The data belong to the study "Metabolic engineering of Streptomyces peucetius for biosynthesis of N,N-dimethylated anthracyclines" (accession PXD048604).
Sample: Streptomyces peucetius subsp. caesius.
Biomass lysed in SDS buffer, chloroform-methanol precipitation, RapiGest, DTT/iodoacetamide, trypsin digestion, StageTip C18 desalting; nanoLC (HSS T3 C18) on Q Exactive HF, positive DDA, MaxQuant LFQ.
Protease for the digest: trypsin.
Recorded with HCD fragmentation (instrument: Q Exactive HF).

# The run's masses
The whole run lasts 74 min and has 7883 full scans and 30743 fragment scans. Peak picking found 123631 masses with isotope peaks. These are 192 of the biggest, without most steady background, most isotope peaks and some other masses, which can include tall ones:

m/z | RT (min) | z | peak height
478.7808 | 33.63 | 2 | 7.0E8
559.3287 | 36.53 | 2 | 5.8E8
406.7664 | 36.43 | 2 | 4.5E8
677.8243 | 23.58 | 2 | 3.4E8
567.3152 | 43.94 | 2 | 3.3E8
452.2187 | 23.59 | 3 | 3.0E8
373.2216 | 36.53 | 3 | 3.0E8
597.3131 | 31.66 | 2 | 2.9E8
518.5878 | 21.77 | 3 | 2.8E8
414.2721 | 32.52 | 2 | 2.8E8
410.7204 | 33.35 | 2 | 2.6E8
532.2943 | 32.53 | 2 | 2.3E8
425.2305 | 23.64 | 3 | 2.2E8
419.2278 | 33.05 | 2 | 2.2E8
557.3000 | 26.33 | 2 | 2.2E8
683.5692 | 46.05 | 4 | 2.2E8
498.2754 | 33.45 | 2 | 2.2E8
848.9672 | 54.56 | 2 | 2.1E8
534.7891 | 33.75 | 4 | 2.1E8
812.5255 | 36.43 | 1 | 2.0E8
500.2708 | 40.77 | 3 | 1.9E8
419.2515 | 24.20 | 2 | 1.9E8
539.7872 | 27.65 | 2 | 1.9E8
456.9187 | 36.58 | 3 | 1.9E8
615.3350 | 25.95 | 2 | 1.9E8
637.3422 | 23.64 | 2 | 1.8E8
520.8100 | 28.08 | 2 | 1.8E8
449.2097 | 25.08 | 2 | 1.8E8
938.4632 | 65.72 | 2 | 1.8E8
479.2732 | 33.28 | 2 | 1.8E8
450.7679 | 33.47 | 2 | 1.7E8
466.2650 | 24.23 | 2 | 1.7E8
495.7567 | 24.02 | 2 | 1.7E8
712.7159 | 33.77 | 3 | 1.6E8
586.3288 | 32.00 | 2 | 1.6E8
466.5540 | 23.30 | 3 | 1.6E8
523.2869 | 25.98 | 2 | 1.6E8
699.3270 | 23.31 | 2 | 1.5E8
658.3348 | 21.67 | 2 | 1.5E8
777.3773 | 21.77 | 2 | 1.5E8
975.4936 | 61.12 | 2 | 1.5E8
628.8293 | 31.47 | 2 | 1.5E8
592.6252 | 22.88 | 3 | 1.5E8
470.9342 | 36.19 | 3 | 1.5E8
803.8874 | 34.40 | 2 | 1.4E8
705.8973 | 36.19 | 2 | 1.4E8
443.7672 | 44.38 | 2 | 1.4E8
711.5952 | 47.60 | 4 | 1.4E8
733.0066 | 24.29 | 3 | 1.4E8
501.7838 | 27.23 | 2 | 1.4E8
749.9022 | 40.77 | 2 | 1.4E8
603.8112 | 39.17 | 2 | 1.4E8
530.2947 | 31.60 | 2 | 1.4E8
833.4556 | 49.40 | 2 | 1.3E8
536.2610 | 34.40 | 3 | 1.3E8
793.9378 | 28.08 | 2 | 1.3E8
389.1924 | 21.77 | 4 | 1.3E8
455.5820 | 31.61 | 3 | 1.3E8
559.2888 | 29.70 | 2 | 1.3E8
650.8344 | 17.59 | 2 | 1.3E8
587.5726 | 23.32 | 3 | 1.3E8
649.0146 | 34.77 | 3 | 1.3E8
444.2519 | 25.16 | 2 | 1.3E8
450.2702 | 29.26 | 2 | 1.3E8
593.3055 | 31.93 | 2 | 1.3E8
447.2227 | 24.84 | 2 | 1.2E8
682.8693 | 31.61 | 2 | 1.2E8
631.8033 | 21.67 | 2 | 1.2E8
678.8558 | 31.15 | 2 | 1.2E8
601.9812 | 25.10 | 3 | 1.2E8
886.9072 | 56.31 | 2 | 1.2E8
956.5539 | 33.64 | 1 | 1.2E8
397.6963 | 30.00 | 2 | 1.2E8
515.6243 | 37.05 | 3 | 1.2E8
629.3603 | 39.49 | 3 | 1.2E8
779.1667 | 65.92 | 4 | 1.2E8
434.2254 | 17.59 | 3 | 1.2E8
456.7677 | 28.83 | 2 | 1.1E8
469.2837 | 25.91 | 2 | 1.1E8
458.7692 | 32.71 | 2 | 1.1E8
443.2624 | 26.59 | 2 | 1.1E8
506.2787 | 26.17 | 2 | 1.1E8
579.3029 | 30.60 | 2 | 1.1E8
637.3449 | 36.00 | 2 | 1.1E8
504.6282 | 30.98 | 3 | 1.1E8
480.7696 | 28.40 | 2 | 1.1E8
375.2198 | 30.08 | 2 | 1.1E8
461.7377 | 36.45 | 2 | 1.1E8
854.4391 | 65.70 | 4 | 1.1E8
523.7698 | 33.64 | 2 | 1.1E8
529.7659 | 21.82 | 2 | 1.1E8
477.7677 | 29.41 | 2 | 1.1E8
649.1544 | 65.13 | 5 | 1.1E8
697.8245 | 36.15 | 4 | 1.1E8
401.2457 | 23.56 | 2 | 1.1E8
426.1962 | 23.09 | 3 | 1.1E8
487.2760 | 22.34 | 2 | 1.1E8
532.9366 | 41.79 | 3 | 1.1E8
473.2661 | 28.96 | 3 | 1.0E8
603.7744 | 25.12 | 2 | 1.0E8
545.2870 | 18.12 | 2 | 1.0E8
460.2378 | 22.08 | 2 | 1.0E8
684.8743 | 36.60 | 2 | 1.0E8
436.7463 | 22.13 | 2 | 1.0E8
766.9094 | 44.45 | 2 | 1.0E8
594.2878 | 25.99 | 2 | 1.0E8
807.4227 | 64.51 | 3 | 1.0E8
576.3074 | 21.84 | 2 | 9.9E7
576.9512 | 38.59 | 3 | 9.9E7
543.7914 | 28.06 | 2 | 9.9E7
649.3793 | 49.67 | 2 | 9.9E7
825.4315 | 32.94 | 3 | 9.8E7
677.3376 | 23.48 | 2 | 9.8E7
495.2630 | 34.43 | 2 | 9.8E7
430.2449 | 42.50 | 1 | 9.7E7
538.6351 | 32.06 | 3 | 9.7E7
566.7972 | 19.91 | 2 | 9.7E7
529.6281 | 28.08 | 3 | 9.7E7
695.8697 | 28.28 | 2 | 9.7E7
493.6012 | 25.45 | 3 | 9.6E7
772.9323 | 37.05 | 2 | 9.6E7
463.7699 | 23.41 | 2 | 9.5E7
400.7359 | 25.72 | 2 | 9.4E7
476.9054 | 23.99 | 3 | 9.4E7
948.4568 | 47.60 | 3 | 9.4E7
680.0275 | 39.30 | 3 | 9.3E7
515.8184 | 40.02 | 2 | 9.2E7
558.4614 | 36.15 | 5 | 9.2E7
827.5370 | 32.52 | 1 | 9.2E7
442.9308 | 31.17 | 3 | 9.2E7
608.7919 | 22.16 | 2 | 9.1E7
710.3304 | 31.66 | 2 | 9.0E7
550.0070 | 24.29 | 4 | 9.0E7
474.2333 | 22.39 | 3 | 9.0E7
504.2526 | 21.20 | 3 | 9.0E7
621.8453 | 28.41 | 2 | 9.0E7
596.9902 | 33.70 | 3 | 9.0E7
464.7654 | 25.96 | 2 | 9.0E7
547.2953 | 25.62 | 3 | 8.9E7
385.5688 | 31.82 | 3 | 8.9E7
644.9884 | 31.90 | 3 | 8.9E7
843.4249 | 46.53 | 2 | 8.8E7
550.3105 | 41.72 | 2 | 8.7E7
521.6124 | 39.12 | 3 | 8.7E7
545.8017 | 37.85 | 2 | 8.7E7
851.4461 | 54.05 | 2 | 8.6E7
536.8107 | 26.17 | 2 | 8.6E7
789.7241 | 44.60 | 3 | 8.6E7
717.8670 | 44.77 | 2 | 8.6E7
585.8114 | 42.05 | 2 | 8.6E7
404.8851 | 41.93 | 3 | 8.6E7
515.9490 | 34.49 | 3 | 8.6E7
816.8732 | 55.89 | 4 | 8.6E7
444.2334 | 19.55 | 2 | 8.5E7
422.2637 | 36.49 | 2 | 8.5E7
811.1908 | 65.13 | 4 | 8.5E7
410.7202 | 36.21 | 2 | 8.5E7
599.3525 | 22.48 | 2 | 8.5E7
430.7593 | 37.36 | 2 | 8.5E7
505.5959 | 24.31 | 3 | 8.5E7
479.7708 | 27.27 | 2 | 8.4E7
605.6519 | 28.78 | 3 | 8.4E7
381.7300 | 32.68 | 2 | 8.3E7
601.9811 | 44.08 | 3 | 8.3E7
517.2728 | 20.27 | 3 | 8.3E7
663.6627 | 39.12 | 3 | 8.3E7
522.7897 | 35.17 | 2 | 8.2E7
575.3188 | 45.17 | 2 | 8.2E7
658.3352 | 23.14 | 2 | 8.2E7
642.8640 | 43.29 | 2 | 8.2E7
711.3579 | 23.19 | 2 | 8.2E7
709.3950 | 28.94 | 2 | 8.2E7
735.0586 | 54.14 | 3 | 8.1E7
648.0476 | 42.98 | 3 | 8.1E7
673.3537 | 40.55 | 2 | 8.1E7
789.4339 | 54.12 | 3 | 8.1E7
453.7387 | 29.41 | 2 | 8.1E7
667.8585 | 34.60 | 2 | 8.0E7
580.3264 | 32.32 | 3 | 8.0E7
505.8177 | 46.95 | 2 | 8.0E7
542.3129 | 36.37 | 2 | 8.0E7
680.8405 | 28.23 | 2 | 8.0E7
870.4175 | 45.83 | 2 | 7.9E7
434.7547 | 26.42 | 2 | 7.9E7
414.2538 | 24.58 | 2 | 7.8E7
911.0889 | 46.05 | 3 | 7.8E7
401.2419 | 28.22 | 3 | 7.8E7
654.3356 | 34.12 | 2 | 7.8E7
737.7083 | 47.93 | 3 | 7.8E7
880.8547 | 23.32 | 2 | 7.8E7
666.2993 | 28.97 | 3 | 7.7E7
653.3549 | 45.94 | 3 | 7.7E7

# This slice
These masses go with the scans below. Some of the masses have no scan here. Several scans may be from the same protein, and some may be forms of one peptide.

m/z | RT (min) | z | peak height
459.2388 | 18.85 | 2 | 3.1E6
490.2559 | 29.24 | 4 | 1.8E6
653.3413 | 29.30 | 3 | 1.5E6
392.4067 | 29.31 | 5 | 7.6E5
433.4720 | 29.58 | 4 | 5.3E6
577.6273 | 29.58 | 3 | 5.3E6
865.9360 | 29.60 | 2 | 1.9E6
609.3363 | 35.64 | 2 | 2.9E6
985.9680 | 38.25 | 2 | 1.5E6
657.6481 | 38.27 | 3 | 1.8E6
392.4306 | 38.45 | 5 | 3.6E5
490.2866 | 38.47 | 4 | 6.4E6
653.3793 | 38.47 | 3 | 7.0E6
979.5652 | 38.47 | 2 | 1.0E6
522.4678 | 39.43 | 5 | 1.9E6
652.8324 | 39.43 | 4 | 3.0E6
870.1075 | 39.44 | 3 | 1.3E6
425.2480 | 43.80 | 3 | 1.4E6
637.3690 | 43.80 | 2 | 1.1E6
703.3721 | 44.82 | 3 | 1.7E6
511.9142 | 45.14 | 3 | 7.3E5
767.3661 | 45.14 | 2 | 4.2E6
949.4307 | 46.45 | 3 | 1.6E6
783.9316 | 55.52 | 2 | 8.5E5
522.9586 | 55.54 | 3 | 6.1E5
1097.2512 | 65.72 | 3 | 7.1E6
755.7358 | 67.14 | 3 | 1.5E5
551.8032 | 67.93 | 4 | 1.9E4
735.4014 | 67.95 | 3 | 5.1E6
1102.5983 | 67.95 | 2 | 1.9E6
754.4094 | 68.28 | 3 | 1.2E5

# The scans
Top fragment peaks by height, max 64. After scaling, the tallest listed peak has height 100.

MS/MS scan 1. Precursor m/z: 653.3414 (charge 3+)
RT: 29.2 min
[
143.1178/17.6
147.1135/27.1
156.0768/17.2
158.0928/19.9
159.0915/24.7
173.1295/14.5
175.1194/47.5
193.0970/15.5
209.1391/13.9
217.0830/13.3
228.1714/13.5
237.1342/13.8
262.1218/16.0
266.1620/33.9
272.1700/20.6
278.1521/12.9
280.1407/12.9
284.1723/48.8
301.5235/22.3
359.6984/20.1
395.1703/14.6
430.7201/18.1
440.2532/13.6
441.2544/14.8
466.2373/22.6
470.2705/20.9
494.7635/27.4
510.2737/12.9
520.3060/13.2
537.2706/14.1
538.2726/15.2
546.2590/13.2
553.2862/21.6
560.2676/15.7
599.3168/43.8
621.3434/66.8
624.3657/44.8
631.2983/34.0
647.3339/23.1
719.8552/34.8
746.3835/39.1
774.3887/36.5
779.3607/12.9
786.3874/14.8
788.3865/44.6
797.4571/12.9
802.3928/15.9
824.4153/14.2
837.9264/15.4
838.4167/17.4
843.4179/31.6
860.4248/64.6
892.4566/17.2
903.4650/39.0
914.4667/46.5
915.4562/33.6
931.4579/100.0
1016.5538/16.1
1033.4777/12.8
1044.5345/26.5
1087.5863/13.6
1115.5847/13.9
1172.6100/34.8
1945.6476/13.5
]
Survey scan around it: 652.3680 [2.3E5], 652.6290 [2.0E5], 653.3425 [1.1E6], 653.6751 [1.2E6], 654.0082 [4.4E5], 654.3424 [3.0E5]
Fragment matches: b8 931.46 | b7 860.42 | y2 284.17 | y8 914.47 | b14(2+) 788.39 | b5 599.32 | b6 746.38 | a8 903.47 | b13(2+) 719.86 | b11 1172.61 | y2-18 266.16 | y7 843.42 | y1 147.11 | b9 1044.53 | prec-18(3+) 647.33 | b8(2+) 466.24 | b4 470.27 | b7(2+) 430.72 | a9 1016.55 | b15(2+) 837.93 | y6 786.39 | int AGHE 395.17 | int HV-28 209.14 | b10 1115.58 | int HV 237.13 | a10 1087.59 | y4 520.31
Proposed peptide: ARIEEFNALAGHEHVHK (prob. 99%)

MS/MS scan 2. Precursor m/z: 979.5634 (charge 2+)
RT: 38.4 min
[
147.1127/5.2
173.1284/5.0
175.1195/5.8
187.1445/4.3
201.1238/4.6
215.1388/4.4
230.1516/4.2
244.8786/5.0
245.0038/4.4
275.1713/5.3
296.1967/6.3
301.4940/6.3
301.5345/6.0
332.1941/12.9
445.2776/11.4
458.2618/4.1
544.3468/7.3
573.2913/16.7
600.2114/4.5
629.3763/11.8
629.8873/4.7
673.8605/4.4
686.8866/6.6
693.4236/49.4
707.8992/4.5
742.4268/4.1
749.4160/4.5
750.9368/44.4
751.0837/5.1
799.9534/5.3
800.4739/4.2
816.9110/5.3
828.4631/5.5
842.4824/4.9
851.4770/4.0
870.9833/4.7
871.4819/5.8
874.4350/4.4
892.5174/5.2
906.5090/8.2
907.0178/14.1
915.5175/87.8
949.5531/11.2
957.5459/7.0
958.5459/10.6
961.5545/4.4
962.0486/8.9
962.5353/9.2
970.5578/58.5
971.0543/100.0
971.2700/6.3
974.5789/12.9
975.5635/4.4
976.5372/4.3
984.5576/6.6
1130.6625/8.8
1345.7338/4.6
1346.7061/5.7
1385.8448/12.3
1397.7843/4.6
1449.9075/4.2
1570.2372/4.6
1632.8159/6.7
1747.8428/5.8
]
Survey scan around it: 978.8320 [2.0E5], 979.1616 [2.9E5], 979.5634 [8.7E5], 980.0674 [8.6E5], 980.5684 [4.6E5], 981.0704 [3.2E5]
Fragment matches: prec-17(2+) 971.05 | y17(2+) 915.52 | prec-18(2+) 970.56 | y13(2+) 693.42 | y14(2+) 750.94 | b5 573.29 | y17-17(2+) 907.02 | y4 332.19 | y10 974.58 | y13 1385.84 | y5 445.28 | y11 1130.66 | b17(2+) 906.51 | y6 544.35 | y10-17 957.55 | b8 984.56 | b16(2+)+i 871.48 | b7 828.46 | y3 275.17 | y1 147.11 | b15(2+) 842.48 | b16(2+) 870.98 | y2-17 201.12 | b12(2+) 707.90 | int LT 215.14 | int LT-28 187.14 | b4 458.26 | y14-17(2+) 742.43
Proposed peptide: KLTDDVRRPYAVVLGGAK (prob. 99%)

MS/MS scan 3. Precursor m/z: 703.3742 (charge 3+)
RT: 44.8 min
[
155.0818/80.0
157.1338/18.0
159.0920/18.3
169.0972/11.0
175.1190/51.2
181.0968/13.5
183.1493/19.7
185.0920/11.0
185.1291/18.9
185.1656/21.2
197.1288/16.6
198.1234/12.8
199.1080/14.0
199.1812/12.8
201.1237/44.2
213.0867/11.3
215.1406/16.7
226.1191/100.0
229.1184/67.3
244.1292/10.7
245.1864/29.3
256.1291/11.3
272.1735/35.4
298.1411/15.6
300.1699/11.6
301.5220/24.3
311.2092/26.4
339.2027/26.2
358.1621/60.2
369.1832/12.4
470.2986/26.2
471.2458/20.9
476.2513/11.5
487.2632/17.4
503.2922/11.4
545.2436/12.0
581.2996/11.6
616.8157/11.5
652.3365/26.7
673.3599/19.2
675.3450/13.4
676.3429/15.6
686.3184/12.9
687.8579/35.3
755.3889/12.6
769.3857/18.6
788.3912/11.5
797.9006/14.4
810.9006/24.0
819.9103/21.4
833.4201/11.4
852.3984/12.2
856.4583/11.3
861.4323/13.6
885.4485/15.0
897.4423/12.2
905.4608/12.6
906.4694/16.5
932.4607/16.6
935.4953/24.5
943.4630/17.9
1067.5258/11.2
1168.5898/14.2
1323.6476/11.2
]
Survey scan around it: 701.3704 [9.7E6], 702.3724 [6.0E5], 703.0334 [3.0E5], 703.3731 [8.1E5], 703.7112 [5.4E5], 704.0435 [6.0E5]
Fragment matches: int PGA 226.12 | b2 229.12 | b3 358.16 | a2 201.12 | b13(2+) 687.86 | y2 245.19 | b12(2+) 652.34 | y5 470.30 | int PGAI 339.20 | b8 935.50 | b15-18(2+) 810.90 | b15(2+) 819.91 | b4 471.25 | b14(2+) 769.39 | b18(2+) 932.46 | int PEA 298.14 | b10(2+) 581.30 | b11(2+) 616.82 | int TPG 256.13
Proposed peptide: VEEIAKQHPEAAAYTPGAIL (prob. 99%)

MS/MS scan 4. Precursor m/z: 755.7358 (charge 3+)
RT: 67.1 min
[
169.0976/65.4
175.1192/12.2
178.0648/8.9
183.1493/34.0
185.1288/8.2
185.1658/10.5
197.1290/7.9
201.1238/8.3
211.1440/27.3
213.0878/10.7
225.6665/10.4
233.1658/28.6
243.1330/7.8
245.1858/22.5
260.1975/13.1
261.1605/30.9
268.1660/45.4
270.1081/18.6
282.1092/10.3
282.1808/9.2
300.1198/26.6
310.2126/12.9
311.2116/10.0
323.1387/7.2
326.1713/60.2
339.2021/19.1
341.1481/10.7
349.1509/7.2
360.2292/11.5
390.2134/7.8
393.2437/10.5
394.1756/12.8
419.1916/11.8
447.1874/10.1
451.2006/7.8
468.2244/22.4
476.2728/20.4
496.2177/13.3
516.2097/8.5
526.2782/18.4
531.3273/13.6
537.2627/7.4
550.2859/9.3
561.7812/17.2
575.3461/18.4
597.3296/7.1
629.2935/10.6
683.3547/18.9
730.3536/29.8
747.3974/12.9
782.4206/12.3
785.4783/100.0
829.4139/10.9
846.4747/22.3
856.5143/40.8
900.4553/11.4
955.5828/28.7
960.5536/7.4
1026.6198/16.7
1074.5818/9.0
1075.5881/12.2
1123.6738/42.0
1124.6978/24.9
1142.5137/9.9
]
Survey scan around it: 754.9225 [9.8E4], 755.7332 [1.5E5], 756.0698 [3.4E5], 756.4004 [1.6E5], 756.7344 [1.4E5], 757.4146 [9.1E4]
Fragment matches: y7 785.48 | int PAV 268.17 | y11 1123.67 | y8 856.51 | y9 955.58 | int PSD 300.12 | a5 468.22 | y4 476.27 | int PAVA 339.20 | y5 575.35 | y10 1026.62 | b5 496.22 | y2 260.20 | int PLV 310.21 | y7(2+) 393.24 | int PSD-18 282.11 | int FPSD 447.19 | b11 1142.51 | int LPA 282.18 | b4 349.15
Proposed peptide: AGYGFPSDFSLPAVAPLVSELK (prob. 90%)

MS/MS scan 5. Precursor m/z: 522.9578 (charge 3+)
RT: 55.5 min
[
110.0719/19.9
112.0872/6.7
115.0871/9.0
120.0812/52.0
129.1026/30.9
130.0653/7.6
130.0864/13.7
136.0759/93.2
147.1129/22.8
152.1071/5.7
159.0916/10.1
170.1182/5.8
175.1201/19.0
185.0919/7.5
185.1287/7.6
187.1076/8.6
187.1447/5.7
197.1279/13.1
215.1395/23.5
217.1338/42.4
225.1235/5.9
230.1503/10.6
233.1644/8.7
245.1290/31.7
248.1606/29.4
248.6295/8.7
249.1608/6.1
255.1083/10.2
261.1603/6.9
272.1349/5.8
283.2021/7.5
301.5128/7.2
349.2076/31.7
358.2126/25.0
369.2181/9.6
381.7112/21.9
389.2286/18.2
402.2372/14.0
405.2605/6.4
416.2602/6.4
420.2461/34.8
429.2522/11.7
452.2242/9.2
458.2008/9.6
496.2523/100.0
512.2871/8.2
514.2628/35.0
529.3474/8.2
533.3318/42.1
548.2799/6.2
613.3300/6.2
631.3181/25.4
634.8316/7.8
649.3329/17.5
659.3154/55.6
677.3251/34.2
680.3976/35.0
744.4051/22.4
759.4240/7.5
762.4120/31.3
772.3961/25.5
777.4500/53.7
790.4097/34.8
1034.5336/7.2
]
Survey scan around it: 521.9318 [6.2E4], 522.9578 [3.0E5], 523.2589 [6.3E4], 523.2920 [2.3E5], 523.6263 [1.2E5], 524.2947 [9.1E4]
Fragment matches: b4-18 496.25 | Imm-Y 136.08 | b5-18 659.32 | y7 777.45 | Imm-F 120.08 | int PF-28 217.13 | y5 533.33 | y6 680.40 | b4 514.26 | y4 420.25 | b6 790.41 | b5 677.33 | y3 349.21 | int PF 245.13 | a6 762.41 | y1-18 129.10 | y2 248.16 | b6-18 772.40 | int LPF 358.21 | a2 215.14 | y1 147.11 | y7(2+) 389.23 | a5 649.33 | y4-18 402.24 | y1-17 130.09 | int PFLA 429.25 | y2-18 230.15 | int FL-28 233.16 | b4-18(2+) 248.63 | int LA 185.13 | b8 1034.53 | int FL 261.16 | Imm-R-17 112.09 | int LDRY 548.28 | b2-18 225.12 | int DR 272.13
Proposed peptide: ELDRYLPFLATTK (prob. 99%)

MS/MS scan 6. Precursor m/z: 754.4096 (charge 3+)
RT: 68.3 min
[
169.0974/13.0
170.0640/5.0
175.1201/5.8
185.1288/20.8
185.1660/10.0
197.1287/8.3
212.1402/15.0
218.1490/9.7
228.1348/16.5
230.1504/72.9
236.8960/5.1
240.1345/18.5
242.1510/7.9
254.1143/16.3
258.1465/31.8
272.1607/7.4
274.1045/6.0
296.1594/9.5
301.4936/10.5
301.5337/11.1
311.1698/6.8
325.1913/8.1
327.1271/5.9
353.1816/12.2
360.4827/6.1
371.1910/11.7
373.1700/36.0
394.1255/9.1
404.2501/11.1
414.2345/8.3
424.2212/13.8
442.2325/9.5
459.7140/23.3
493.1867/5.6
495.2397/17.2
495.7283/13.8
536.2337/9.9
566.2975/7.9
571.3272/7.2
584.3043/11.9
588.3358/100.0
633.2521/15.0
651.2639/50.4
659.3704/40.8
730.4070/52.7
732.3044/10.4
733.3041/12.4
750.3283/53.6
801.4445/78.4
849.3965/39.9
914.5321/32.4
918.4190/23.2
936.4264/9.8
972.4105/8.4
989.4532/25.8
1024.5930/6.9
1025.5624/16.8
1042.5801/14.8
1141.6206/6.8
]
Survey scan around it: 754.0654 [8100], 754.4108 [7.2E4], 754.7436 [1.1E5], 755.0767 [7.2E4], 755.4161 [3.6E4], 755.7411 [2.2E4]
Fragment matches: y6 588.34 | y9 801.44 | a2 230.15 | b6 750.33 | y8 730.41 | b5 651.26 | y7 659.37 | b7 849.40 | b3 373.17 | y10 914.53 | b2 258.15 | b9-18 989.45 | b8-18 918.42 | int AL 185.13 | b2-18 240.13 | y11-17 1025.56 | int VQ 228.13 | b5-18 633.25 | y11 1042.58 | int AP 169.10 | int PSSV 371.19 | y4 404.25 | b4 536.23 | b8 936.43 | y2 218.15 | int DYD 394.13 | int QL 242.15 | int SAL 272.16 | y12(2+) 571.33 | int AAAP 311.17
Proposed peptide: [Carbamidomethyl]-SLDYDVVSALVQLAAAPSSVAK (prob. 75%)

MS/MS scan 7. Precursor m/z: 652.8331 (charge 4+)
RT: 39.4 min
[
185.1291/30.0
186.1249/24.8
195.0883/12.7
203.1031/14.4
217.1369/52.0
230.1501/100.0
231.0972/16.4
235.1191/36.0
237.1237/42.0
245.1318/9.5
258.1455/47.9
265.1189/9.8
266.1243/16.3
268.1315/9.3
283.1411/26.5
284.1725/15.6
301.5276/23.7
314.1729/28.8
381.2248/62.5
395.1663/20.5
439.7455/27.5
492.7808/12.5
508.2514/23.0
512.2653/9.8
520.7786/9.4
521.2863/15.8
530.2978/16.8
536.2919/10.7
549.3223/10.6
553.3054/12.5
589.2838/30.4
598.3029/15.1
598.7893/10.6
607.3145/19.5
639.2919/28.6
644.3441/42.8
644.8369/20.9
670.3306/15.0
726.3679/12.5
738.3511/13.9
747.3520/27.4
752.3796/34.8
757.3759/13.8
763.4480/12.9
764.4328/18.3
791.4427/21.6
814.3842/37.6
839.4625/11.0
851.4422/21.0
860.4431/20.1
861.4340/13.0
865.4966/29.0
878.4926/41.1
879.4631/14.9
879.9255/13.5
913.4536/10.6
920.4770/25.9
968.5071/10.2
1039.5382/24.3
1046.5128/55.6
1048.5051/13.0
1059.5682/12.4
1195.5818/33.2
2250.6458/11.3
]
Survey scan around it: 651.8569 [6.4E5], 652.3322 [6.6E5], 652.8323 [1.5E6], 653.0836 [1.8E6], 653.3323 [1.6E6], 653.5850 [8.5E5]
Fragment matches: y3 381.22 | a2 217.14 | y8 814.38 | b7 752.38 | y12 1195.58 | y12-18(2+) 589.28 | b6 639.29 | int PGQ 283.14 | b8 851.44 | int AGHE 395.17 | int AGH 266.12 | y2 284.17 | y12(2+) 598.30 | y6 670.33 | y7 757.38 | y9 913.45 | y4 512.27 | b2 245.13
Proposed peptide: LMAGHELVTEGFKPGQVGSSAMPHK (prob. 99%)

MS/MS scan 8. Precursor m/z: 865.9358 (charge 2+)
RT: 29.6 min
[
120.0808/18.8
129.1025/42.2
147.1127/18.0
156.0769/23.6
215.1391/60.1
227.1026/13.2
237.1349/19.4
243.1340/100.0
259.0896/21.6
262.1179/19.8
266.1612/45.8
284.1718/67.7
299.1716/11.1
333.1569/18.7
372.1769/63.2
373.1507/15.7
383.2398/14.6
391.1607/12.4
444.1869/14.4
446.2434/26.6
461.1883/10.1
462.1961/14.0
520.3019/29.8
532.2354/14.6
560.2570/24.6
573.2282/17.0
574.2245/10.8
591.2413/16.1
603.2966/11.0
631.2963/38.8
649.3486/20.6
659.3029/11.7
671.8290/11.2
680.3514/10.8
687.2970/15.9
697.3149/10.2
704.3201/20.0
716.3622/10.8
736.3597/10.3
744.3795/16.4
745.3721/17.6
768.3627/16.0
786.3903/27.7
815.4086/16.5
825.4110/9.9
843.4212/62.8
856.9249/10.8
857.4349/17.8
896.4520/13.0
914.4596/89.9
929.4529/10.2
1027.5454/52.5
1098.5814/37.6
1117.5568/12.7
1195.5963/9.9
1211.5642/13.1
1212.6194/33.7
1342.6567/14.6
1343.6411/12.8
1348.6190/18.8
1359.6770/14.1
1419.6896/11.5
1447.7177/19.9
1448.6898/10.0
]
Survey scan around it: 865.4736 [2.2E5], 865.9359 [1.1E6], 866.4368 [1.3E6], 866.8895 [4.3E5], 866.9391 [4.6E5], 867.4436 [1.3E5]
Against scan 1, this peptide measures about 227.15 Da lighter. Recurring here: that scan's y1, y2, y4, y6, y7 and y8. Shifted by that mass: that scan's b5 to 372.18 (b3 here), b8 to 704.32 (b6 here).
Fragment matches: b2 243.13 | y8 914.46 | y2 284.17 | b3 372.18 | y7 843.42 | a2 215.14 | y9 1027.55 | y2-18 266.16 | y1-18 129.10 | y10 1098.58 | y11 1212.62 | y4 520.30 | y6 786.39 | int FNAL 446.24 | y5 649.35 | b6 704.32 | b13 1447.72 | int FN 262.12 | int HV 237.13 | b12 1348.62 | Imm-F 120.08 | int FNA 333.16 | y1 147.11 | prec-17(2+) 857.43 | b6-17 687.30 | int EFN-18 373.15 | y3 383.24 | y12-17 1342.66 | y12 1359.68 | int EFNA 462.20 | b11 1211.56 | y8-18 896.45 | int EFN 391.16 | y12-17(2+) 671.83 | int NAL 299.17 | prec-18(2+) 856.92 | y12(2+) 680.35 | y13-17(2+) 736.36 | int GHEH 461.19 | y11-17 1195.60 | y7-18 825.41
Proposed peptide: IEEFNALAGHEHVHK (prob. 99%)

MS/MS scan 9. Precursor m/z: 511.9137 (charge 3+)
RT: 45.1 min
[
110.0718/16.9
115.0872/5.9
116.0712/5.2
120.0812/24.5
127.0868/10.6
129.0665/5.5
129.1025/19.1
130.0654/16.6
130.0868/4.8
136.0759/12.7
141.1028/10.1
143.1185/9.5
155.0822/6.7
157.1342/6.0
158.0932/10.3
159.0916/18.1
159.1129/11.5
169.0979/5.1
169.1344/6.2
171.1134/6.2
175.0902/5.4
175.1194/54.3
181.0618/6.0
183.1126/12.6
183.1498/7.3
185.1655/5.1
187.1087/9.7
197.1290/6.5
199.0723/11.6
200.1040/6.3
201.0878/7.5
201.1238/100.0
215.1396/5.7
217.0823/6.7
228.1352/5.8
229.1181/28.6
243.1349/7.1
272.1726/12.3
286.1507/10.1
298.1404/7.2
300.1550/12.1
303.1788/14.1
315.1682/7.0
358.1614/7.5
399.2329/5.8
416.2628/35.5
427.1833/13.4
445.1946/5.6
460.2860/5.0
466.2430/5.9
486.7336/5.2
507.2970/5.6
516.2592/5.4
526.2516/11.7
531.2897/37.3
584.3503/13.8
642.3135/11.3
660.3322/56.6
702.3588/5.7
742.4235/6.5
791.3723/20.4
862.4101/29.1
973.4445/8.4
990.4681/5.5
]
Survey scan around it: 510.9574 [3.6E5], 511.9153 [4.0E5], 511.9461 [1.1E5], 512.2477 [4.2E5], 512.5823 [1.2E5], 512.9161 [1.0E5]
Fragment matches: a2 201.12 | y5 660.33 | y1 175.12 | y4 531.29 | y3 416.26 | y7 862.41 | b2 229.12 | y6 791.37 | y2 303.18 | b4-18 427.18 | b5-18 526.25 | int ES-18 199.07 | int SV-28 159.11 | y1-17 158.09 | y2-17 286.15 | int SV 187.11 | y8-17 973.44 | b3 358.16 | int LE 243.13 | int SVQ 315.17 | int ES 217.08 | int QA 200.10 | y3-17 399.23 | int VQ 228.14 | int LE-28 215.14 | b4 445.19 | y8 990.47 | y8-18(2+) 486.73 | int SV-18 169.10
Proposed peptide: DLESVQAMEDLQR (prob. 99%)

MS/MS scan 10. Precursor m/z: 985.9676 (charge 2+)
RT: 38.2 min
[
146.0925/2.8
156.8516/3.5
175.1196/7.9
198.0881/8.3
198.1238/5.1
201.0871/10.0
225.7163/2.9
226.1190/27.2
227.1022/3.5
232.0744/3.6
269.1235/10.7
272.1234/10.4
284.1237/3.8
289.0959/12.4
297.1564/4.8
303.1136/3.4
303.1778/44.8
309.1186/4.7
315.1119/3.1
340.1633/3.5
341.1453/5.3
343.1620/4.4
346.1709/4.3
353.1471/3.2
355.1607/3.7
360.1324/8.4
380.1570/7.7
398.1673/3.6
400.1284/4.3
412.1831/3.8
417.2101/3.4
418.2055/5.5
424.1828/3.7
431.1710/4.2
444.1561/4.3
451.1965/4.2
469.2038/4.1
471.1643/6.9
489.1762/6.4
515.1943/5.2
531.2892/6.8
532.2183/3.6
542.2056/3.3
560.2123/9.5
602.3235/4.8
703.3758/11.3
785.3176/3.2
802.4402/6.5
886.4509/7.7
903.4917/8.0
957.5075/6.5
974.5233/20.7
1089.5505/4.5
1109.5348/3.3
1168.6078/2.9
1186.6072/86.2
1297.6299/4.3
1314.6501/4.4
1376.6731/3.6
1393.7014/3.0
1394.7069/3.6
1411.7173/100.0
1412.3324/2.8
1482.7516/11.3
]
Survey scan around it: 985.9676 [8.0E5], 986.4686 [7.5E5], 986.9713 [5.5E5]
Fragment matches: y14 1411.72 | y12 1186.61 | y3 303.18 | int PQ 226.12 | y10 974.52 | int AGC[Carbamidomethyl] 289.10 | y15 1482.75 | y7 703.38 | b3 272.12 | b2 201.09 | b6 560.21 | int AGC[Carbamidomethyl]A 360.13 | y9 903.49 | y1 175.12 | y9-17 886.45 | b5-18 471.16 | y5 531.29 | y10-17 957.51 | y8 802.44 | b5 489.18 | y4 418.21 | int QPD 341.15 | int PQ-28 198.12 | y6 602.32 | int APQ 297.16 | y11 1089.55 | y13 1314.65 | y13-17 1297.63 | int QPDA 412.18 | int PDA 284.12 | int C[Carbamidomethyl]A 232.07 | a6 532.22 | y14-17 1394.71 | b6-18 542.21 | b8 785.32 | y14-18 1393.70 | y12-18 1168.61
Proposed peptide: AEAGC[Carbamidomethyl]APQPDATVTALDGAR (prob. 99%)

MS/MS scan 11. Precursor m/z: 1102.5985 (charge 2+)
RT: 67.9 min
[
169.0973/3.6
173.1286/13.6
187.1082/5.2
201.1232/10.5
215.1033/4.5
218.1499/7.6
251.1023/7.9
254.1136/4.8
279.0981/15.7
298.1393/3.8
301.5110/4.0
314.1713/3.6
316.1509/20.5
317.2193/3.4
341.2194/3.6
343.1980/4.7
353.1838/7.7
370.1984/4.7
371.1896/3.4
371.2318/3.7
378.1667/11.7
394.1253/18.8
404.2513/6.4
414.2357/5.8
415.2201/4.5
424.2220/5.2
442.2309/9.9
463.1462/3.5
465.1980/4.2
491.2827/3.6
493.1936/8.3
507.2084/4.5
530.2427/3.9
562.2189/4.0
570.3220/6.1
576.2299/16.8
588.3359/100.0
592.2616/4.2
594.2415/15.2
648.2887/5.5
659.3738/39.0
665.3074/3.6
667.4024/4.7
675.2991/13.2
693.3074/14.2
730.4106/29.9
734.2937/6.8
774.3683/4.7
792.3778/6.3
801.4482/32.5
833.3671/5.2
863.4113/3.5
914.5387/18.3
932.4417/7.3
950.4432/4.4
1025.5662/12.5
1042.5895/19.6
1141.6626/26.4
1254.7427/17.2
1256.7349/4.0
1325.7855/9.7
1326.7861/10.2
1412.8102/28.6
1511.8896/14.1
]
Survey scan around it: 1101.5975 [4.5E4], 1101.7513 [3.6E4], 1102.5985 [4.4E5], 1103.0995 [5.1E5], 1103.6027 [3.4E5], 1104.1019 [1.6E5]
Fragment matches: y6 588.34 | y7 659.37 | y9 801.45 | y8 730.41 | y15 1412.81 | y12 1141.66 | b3 316.15 | y11 1042.59 | int DYD 394.13 | y10 914.54 | y13 1254.74 | b5-18 576.23 | int DY 279.10 | b5 594.24 | b6 693.31 | y16 1511.89 | a2 173.13 | b6-18 675.30 | y11-17 1025.57 | int YDV 378.17 | b2 201.12 | y14+i 1326.79 | int PSSVA 442.23 | y14 1325.79 | int DYDV 493.19 | int DY-28 251.10 | y2 218.15 | b9-18 932.44 | y4 404.25 | b7 792.38 | y6-18 570.32 | int VS 187.11 | b7-18 774.37 | int LDYD 507.21 | int DV 215.10 | b9 950.44 | b3-18 298.14 | int VSAL 371.23 | int AP 169.10 | int DVV 314.17 | y5 491.28 | int LVQ 341.22 | y3 317.22
Proposed peptide: SLDYDVVSALVQLAAAPSSVAK (prob. 99%)

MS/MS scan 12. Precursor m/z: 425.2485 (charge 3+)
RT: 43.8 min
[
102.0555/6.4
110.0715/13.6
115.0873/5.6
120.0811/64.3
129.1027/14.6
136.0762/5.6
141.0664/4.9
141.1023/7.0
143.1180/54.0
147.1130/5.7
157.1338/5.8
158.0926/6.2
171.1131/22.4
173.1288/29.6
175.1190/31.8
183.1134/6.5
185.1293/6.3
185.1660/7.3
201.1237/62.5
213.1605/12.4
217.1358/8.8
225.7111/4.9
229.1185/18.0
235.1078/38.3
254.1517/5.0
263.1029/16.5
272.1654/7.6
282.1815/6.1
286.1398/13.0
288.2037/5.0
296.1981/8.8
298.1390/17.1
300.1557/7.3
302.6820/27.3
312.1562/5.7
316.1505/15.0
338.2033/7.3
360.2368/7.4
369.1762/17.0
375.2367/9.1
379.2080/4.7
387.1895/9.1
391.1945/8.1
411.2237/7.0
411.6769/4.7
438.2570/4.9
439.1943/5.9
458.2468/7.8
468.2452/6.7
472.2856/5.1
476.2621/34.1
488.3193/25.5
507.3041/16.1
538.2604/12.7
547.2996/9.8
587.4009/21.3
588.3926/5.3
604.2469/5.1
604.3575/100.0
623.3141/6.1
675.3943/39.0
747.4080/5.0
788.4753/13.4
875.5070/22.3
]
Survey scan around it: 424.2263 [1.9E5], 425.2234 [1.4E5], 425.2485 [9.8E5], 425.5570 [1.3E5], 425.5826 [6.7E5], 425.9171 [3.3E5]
Fragment matches: y5 604.36 | Imm-F 120.08 | int LS 201.12 | a2 143.12 | y6 675.39 | int LS-28 173.13 | y5(2+) 302.68 | b2 171.11 | y8 875.51 | int DL 229.12 | int DLS-18 298.14 | y4 507.30 | int DLS 316.15 | y1-18 129.10 | y7 788.48 | b3 286.14 | int ADLS 387.19 | y3 360.24 | y6(2+) 338.20 | int ADL 300.16 | b5-18 468.25 | int LS-18 183.11 | int LA 185.13 | int LAP 282.18 | int LA-28 157.13 | y1 147.11 | y8(2+) 438.26
Proposed peptide: VADLSLAPFGRK (prob. 99%)

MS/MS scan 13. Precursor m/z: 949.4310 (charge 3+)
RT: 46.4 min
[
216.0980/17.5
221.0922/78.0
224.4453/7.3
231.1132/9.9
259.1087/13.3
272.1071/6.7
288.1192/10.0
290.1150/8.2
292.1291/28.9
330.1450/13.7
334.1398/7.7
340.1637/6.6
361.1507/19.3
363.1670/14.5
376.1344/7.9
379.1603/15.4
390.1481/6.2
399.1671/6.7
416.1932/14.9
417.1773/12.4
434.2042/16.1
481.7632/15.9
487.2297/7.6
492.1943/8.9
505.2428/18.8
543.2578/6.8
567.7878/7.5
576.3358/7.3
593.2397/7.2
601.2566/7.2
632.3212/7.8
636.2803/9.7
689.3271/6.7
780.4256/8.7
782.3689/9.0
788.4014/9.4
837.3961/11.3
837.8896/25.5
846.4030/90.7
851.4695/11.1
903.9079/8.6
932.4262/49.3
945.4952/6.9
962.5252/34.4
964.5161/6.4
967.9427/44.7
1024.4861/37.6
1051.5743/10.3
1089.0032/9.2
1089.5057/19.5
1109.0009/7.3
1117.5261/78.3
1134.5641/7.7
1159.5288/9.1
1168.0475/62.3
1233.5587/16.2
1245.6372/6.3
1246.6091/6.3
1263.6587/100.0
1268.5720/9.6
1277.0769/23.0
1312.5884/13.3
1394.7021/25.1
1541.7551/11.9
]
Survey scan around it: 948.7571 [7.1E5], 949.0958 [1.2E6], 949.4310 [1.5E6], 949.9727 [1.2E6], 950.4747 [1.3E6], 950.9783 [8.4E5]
Fragment matches: y14(2+) 846.40 | y20(2+) 1117.53 | b2 221.09 | y21(2+) 1168.05 | y16(2+) 932.43 | y17(2+) 967.94 | y18(2+) 1024.49 | y8 962.53 | b3 292.13 | y14-17(2+) 837.89 | y23(2+) 1277.08 | y19(2+)+i 1089.51 | b4-18 361.15 | y22(2+) 1233.56 | y8(2+) 481.76 | b4 379.16 | y24(2+) 1312.59 | y14-18(2+) 837.40 | int TGE 288.12 | y23-17(2+) 1268.57 | y19(2+) 1089.00 | y21-17(2+) 1159.53 | y13(2+) 782.37 | b5-18 492.19 | y15(2+) 903.91 | int ASM 290.12 | y10 1134.56 | y10(2+) 567.79 | y20-17(2+) 1109.00 | b6-18 593.24 | y8-17 945.50 | y12(2+) 689.33 | int ASM-18 272.11
Proposed peptide: GYASMTGELAGDQWNEGDVSC[Carbamidomethyl]SVVRR with an M+2 precursor (prob. 99%)

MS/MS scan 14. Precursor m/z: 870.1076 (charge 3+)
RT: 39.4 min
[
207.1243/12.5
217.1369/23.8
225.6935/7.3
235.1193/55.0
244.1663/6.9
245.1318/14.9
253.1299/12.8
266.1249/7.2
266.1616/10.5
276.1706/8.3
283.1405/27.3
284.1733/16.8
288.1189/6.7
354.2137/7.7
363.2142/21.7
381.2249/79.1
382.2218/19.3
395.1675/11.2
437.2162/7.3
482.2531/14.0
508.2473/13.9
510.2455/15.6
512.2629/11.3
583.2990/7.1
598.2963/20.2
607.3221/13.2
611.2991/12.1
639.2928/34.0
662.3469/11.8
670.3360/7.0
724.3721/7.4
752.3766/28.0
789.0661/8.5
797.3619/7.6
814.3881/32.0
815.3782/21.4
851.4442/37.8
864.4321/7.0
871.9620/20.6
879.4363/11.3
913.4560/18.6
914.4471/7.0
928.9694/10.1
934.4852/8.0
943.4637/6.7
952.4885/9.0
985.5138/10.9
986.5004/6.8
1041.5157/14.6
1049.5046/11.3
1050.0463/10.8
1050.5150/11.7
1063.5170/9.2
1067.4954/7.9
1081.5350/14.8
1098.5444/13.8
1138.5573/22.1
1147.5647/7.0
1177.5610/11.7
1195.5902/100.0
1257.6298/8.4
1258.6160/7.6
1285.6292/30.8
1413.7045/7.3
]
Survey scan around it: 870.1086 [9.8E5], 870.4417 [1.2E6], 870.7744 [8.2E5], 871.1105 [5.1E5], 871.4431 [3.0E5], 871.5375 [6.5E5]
Same neutral mass as scan 7, at another charge and at about the same time. Recurring here: that scan's y2, y3, y4, y6, y8, y9, y12 and y12(2+).
Fragment matches: y12 1195.59 | y3 381.22 | int PH 235.12 | b8 851.44 | b6 639.29 | y8 814.39 | b12 1285.63 | b7 752.38 | int PGQ 283.14 | a2 217.14 | b11 1138.56 | y3-18 363.21 | y12(2+) 598.30 | y9 913.46 | y2 284.17 | b5 510.25 | b2 245.13 | b10 1081.54 | y10 1041.52 | a5 482.25 | y11 1098.54 | int PH-28 207.12 | a6 611.30 | y13(2+) 662.35 | y17(2+) 879.44 | y4 512.26 | int AGHE 395.17 | y19(2+) 985.51 | y2-18 266.16 | y18(2+) 928.97 | b10-18 1063.52 | b9 952.49 | a12 1257.63 | int FK 276.17 | b9-18 934.49 | y8-17 797.36 | int GHEL 437.22 | int AGH 266.12 | y5 583.30 | prec-17(3+) 864.43 | y6 670.34 | int TEG 288.12
Proposed peptide: LMAGHELVTEGFKPGQVGSSAMPHK (prob. 99%)

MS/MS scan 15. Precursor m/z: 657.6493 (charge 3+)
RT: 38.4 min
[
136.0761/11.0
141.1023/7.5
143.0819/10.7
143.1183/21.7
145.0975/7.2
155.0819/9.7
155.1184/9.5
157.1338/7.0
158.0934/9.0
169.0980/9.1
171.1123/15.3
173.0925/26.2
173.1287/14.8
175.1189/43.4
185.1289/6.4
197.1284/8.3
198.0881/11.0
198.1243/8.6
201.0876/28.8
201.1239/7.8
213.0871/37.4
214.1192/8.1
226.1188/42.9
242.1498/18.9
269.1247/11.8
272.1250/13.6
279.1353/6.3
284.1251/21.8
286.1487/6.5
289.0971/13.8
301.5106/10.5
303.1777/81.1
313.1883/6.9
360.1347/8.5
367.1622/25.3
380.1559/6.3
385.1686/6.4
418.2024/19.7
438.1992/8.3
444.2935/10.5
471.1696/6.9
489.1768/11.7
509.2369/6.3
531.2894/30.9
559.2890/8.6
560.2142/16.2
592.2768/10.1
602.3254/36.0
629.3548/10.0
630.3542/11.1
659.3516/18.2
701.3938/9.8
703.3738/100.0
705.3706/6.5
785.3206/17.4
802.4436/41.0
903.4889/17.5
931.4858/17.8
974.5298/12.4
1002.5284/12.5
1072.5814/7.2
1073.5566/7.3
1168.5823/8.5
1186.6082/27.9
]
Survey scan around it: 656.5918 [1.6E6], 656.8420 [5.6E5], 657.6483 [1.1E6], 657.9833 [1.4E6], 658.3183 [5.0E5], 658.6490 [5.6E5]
The same neutral mass as scan 10, at another charge and at about the same time. Recurring here: scan 10's y4, y5, y6, y7, y8, y9, y10 and y12.
Fragment matches: y7 703.37 | y3 303.18 | y1 175.12 | int PQ 226.12 | y8 802.44 | int PD 213.09 | y6 602.33 | y5 531.29 | b2 201.09 | y12 1186.61 | a2 173.09 | int PDA 284.13 | y4 418.20 | y9 903.49 | b8 785.32 | b6 560.21 | int TV-28 173.13 | int AGC[Carbamidomethyl] 289.10 | b3 272.13 | y10 974.53 | b5 489.18 | int AP 169.10 | y1-17 158.09 | int PQ-28 198.12 | int AGC[Carbamidomethyl]A 360.13 | int PQPD 438.20 | int TV 201.12 | int AP-28 141.10 | int AL-28 157.13 | b5-18 471.17 | y3-17 286.15 | int AL 185.13 | int PQPDA 509.24
Proposed peptide: AEAGC[Carbamidomethyl]APQPDATVTALDGAR (prob. 99%)

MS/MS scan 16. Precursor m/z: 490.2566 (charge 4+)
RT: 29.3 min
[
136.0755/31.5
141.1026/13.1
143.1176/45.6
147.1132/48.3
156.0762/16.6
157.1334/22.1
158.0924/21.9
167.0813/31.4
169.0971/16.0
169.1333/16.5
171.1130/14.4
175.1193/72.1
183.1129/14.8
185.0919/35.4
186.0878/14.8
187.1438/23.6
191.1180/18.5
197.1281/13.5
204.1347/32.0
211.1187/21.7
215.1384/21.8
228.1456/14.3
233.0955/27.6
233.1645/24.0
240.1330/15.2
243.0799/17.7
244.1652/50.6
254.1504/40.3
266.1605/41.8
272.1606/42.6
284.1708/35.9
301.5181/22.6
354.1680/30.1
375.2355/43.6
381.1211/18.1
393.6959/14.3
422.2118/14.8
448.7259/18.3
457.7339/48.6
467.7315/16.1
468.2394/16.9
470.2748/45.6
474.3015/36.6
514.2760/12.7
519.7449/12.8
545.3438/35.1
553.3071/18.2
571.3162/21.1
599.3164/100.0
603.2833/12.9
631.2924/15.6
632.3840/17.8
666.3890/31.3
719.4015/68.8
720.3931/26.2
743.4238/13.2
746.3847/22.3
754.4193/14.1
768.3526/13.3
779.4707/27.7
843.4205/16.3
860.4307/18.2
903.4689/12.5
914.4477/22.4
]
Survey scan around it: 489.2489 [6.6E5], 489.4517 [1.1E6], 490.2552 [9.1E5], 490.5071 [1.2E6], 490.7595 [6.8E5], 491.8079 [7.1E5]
The same neutral mass as scan 1, at another charge and at about the same time. Shared peaks include that scan's b4, b5, b6, b7, y1, y2, y7 and y8.
Fragment matches: b5 599.32 | y8(2+) 457.73 | y1 147.11 | b4 470.27 | y2-18 266.16 | y2 284.17 | y8 914.45 | b6 746.38 | b2-17 211.12 | y8-18(2+) 448.73 | b7 860.43 | y7 843.42 | y7(2+) 422.21 | b2 228.15 | y9(2+) 514.28
Proposed peptide: ARIEEFNALAGHEHVHK (prob. 99%)

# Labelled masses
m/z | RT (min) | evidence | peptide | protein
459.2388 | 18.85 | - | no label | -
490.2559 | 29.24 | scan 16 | ARIEEFNALAGHEHVHK | purB
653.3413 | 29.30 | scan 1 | ARIEEFNALAGHEHVHK | purB
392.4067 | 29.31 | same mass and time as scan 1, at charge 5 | ARIEEFNALAGHEHVHK | purB
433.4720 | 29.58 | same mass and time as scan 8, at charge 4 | IEEFNALAGHEHVHK | purB
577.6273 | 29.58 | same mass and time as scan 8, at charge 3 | IEEFNALAGHEHVHK | purB
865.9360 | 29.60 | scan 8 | IEEFNALAGHEHVHK | purB
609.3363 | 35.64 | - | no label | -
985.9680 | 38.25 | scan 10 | AEAGC[Carbamidomethyl]APQPDATVTALDGAR | dapB
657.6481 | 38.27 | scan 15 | AEAGC[Carbamidomethyl]APQPDATVTALDGAR | dapB
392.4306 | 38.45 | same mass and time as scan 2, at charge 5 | KLTDDVRRPYAVVLGGAK | -
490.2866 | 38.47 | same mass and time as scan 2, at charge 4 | KLTDDVRRPYAVVLGGAK | -
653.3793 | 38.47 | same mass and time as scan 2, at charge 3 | KLTDDVRRPYAVVLGGAK | -
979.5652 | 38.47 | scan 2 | KLTDDVRRPYAVVLGGAK | -
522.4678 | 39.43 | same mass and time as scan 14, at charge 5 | LMAGHELVTEGFKPGQVGSSAMPHK | purB
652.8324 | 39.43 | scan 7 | LMAGHELVTEGFKPGQVGSSAMPHK | purB
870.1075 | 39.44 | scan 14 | LMAGHELVTEGFKPGQVGSSAMPHK | purB
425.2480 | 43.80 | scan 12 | VADLSLAPFGRK | ahcY
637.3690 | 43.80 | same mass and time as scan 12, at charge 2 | VADLSLAPFGRK | ahcY
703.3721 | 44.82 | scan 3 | VEEIAKQHPEAAAYTPGAIL | purB
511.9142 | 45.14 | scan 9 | DLESVQAMEDLQR | -
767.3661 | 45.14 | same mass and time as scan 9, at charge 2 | DLESVQAMEDLQR | -
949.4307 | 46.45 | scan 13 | GYASMTGELAGDQWNEGDVSC[Carbamidomethyl]SVVRR with an M+2 precursor | purB
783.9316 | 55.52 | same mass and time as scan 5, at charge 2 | ELDRYLPFLATTK | purB
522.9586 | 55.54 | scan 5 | ELDRYLPFLATTK | purB
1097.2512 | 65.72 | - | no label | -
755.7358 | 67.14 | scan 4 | AGYGFPSDFSLPAVAPLVSELK | -
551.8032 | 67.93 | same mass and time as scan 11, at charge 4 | SLDYDVVSALVQLAAAPSSVAK | purB
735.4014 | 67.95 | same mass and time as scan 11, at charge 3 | SLDYDVVSALVQLAAAPSSVAK | purB
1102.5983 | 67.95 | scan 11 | SLDYDVVSALVQLAAAPSSVAK | purB
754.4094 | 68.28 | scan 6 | [Carbamidomethyl]-SLDYDVVSALVQLAAAPSSVAK (uncertain) | purB, if the peptide is right

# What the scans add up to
- Scans 1, 3, 5, 7, 8, 11, 13, 14 and 16: 7 peptides of Adenylosuccinate lyase (purB, A0ABY6I271). These scans cover residues 87-103, 241-262, 266-290, 308-333, 367-379 and 461-480 of its 480 residues. Scan 6 may belong here too.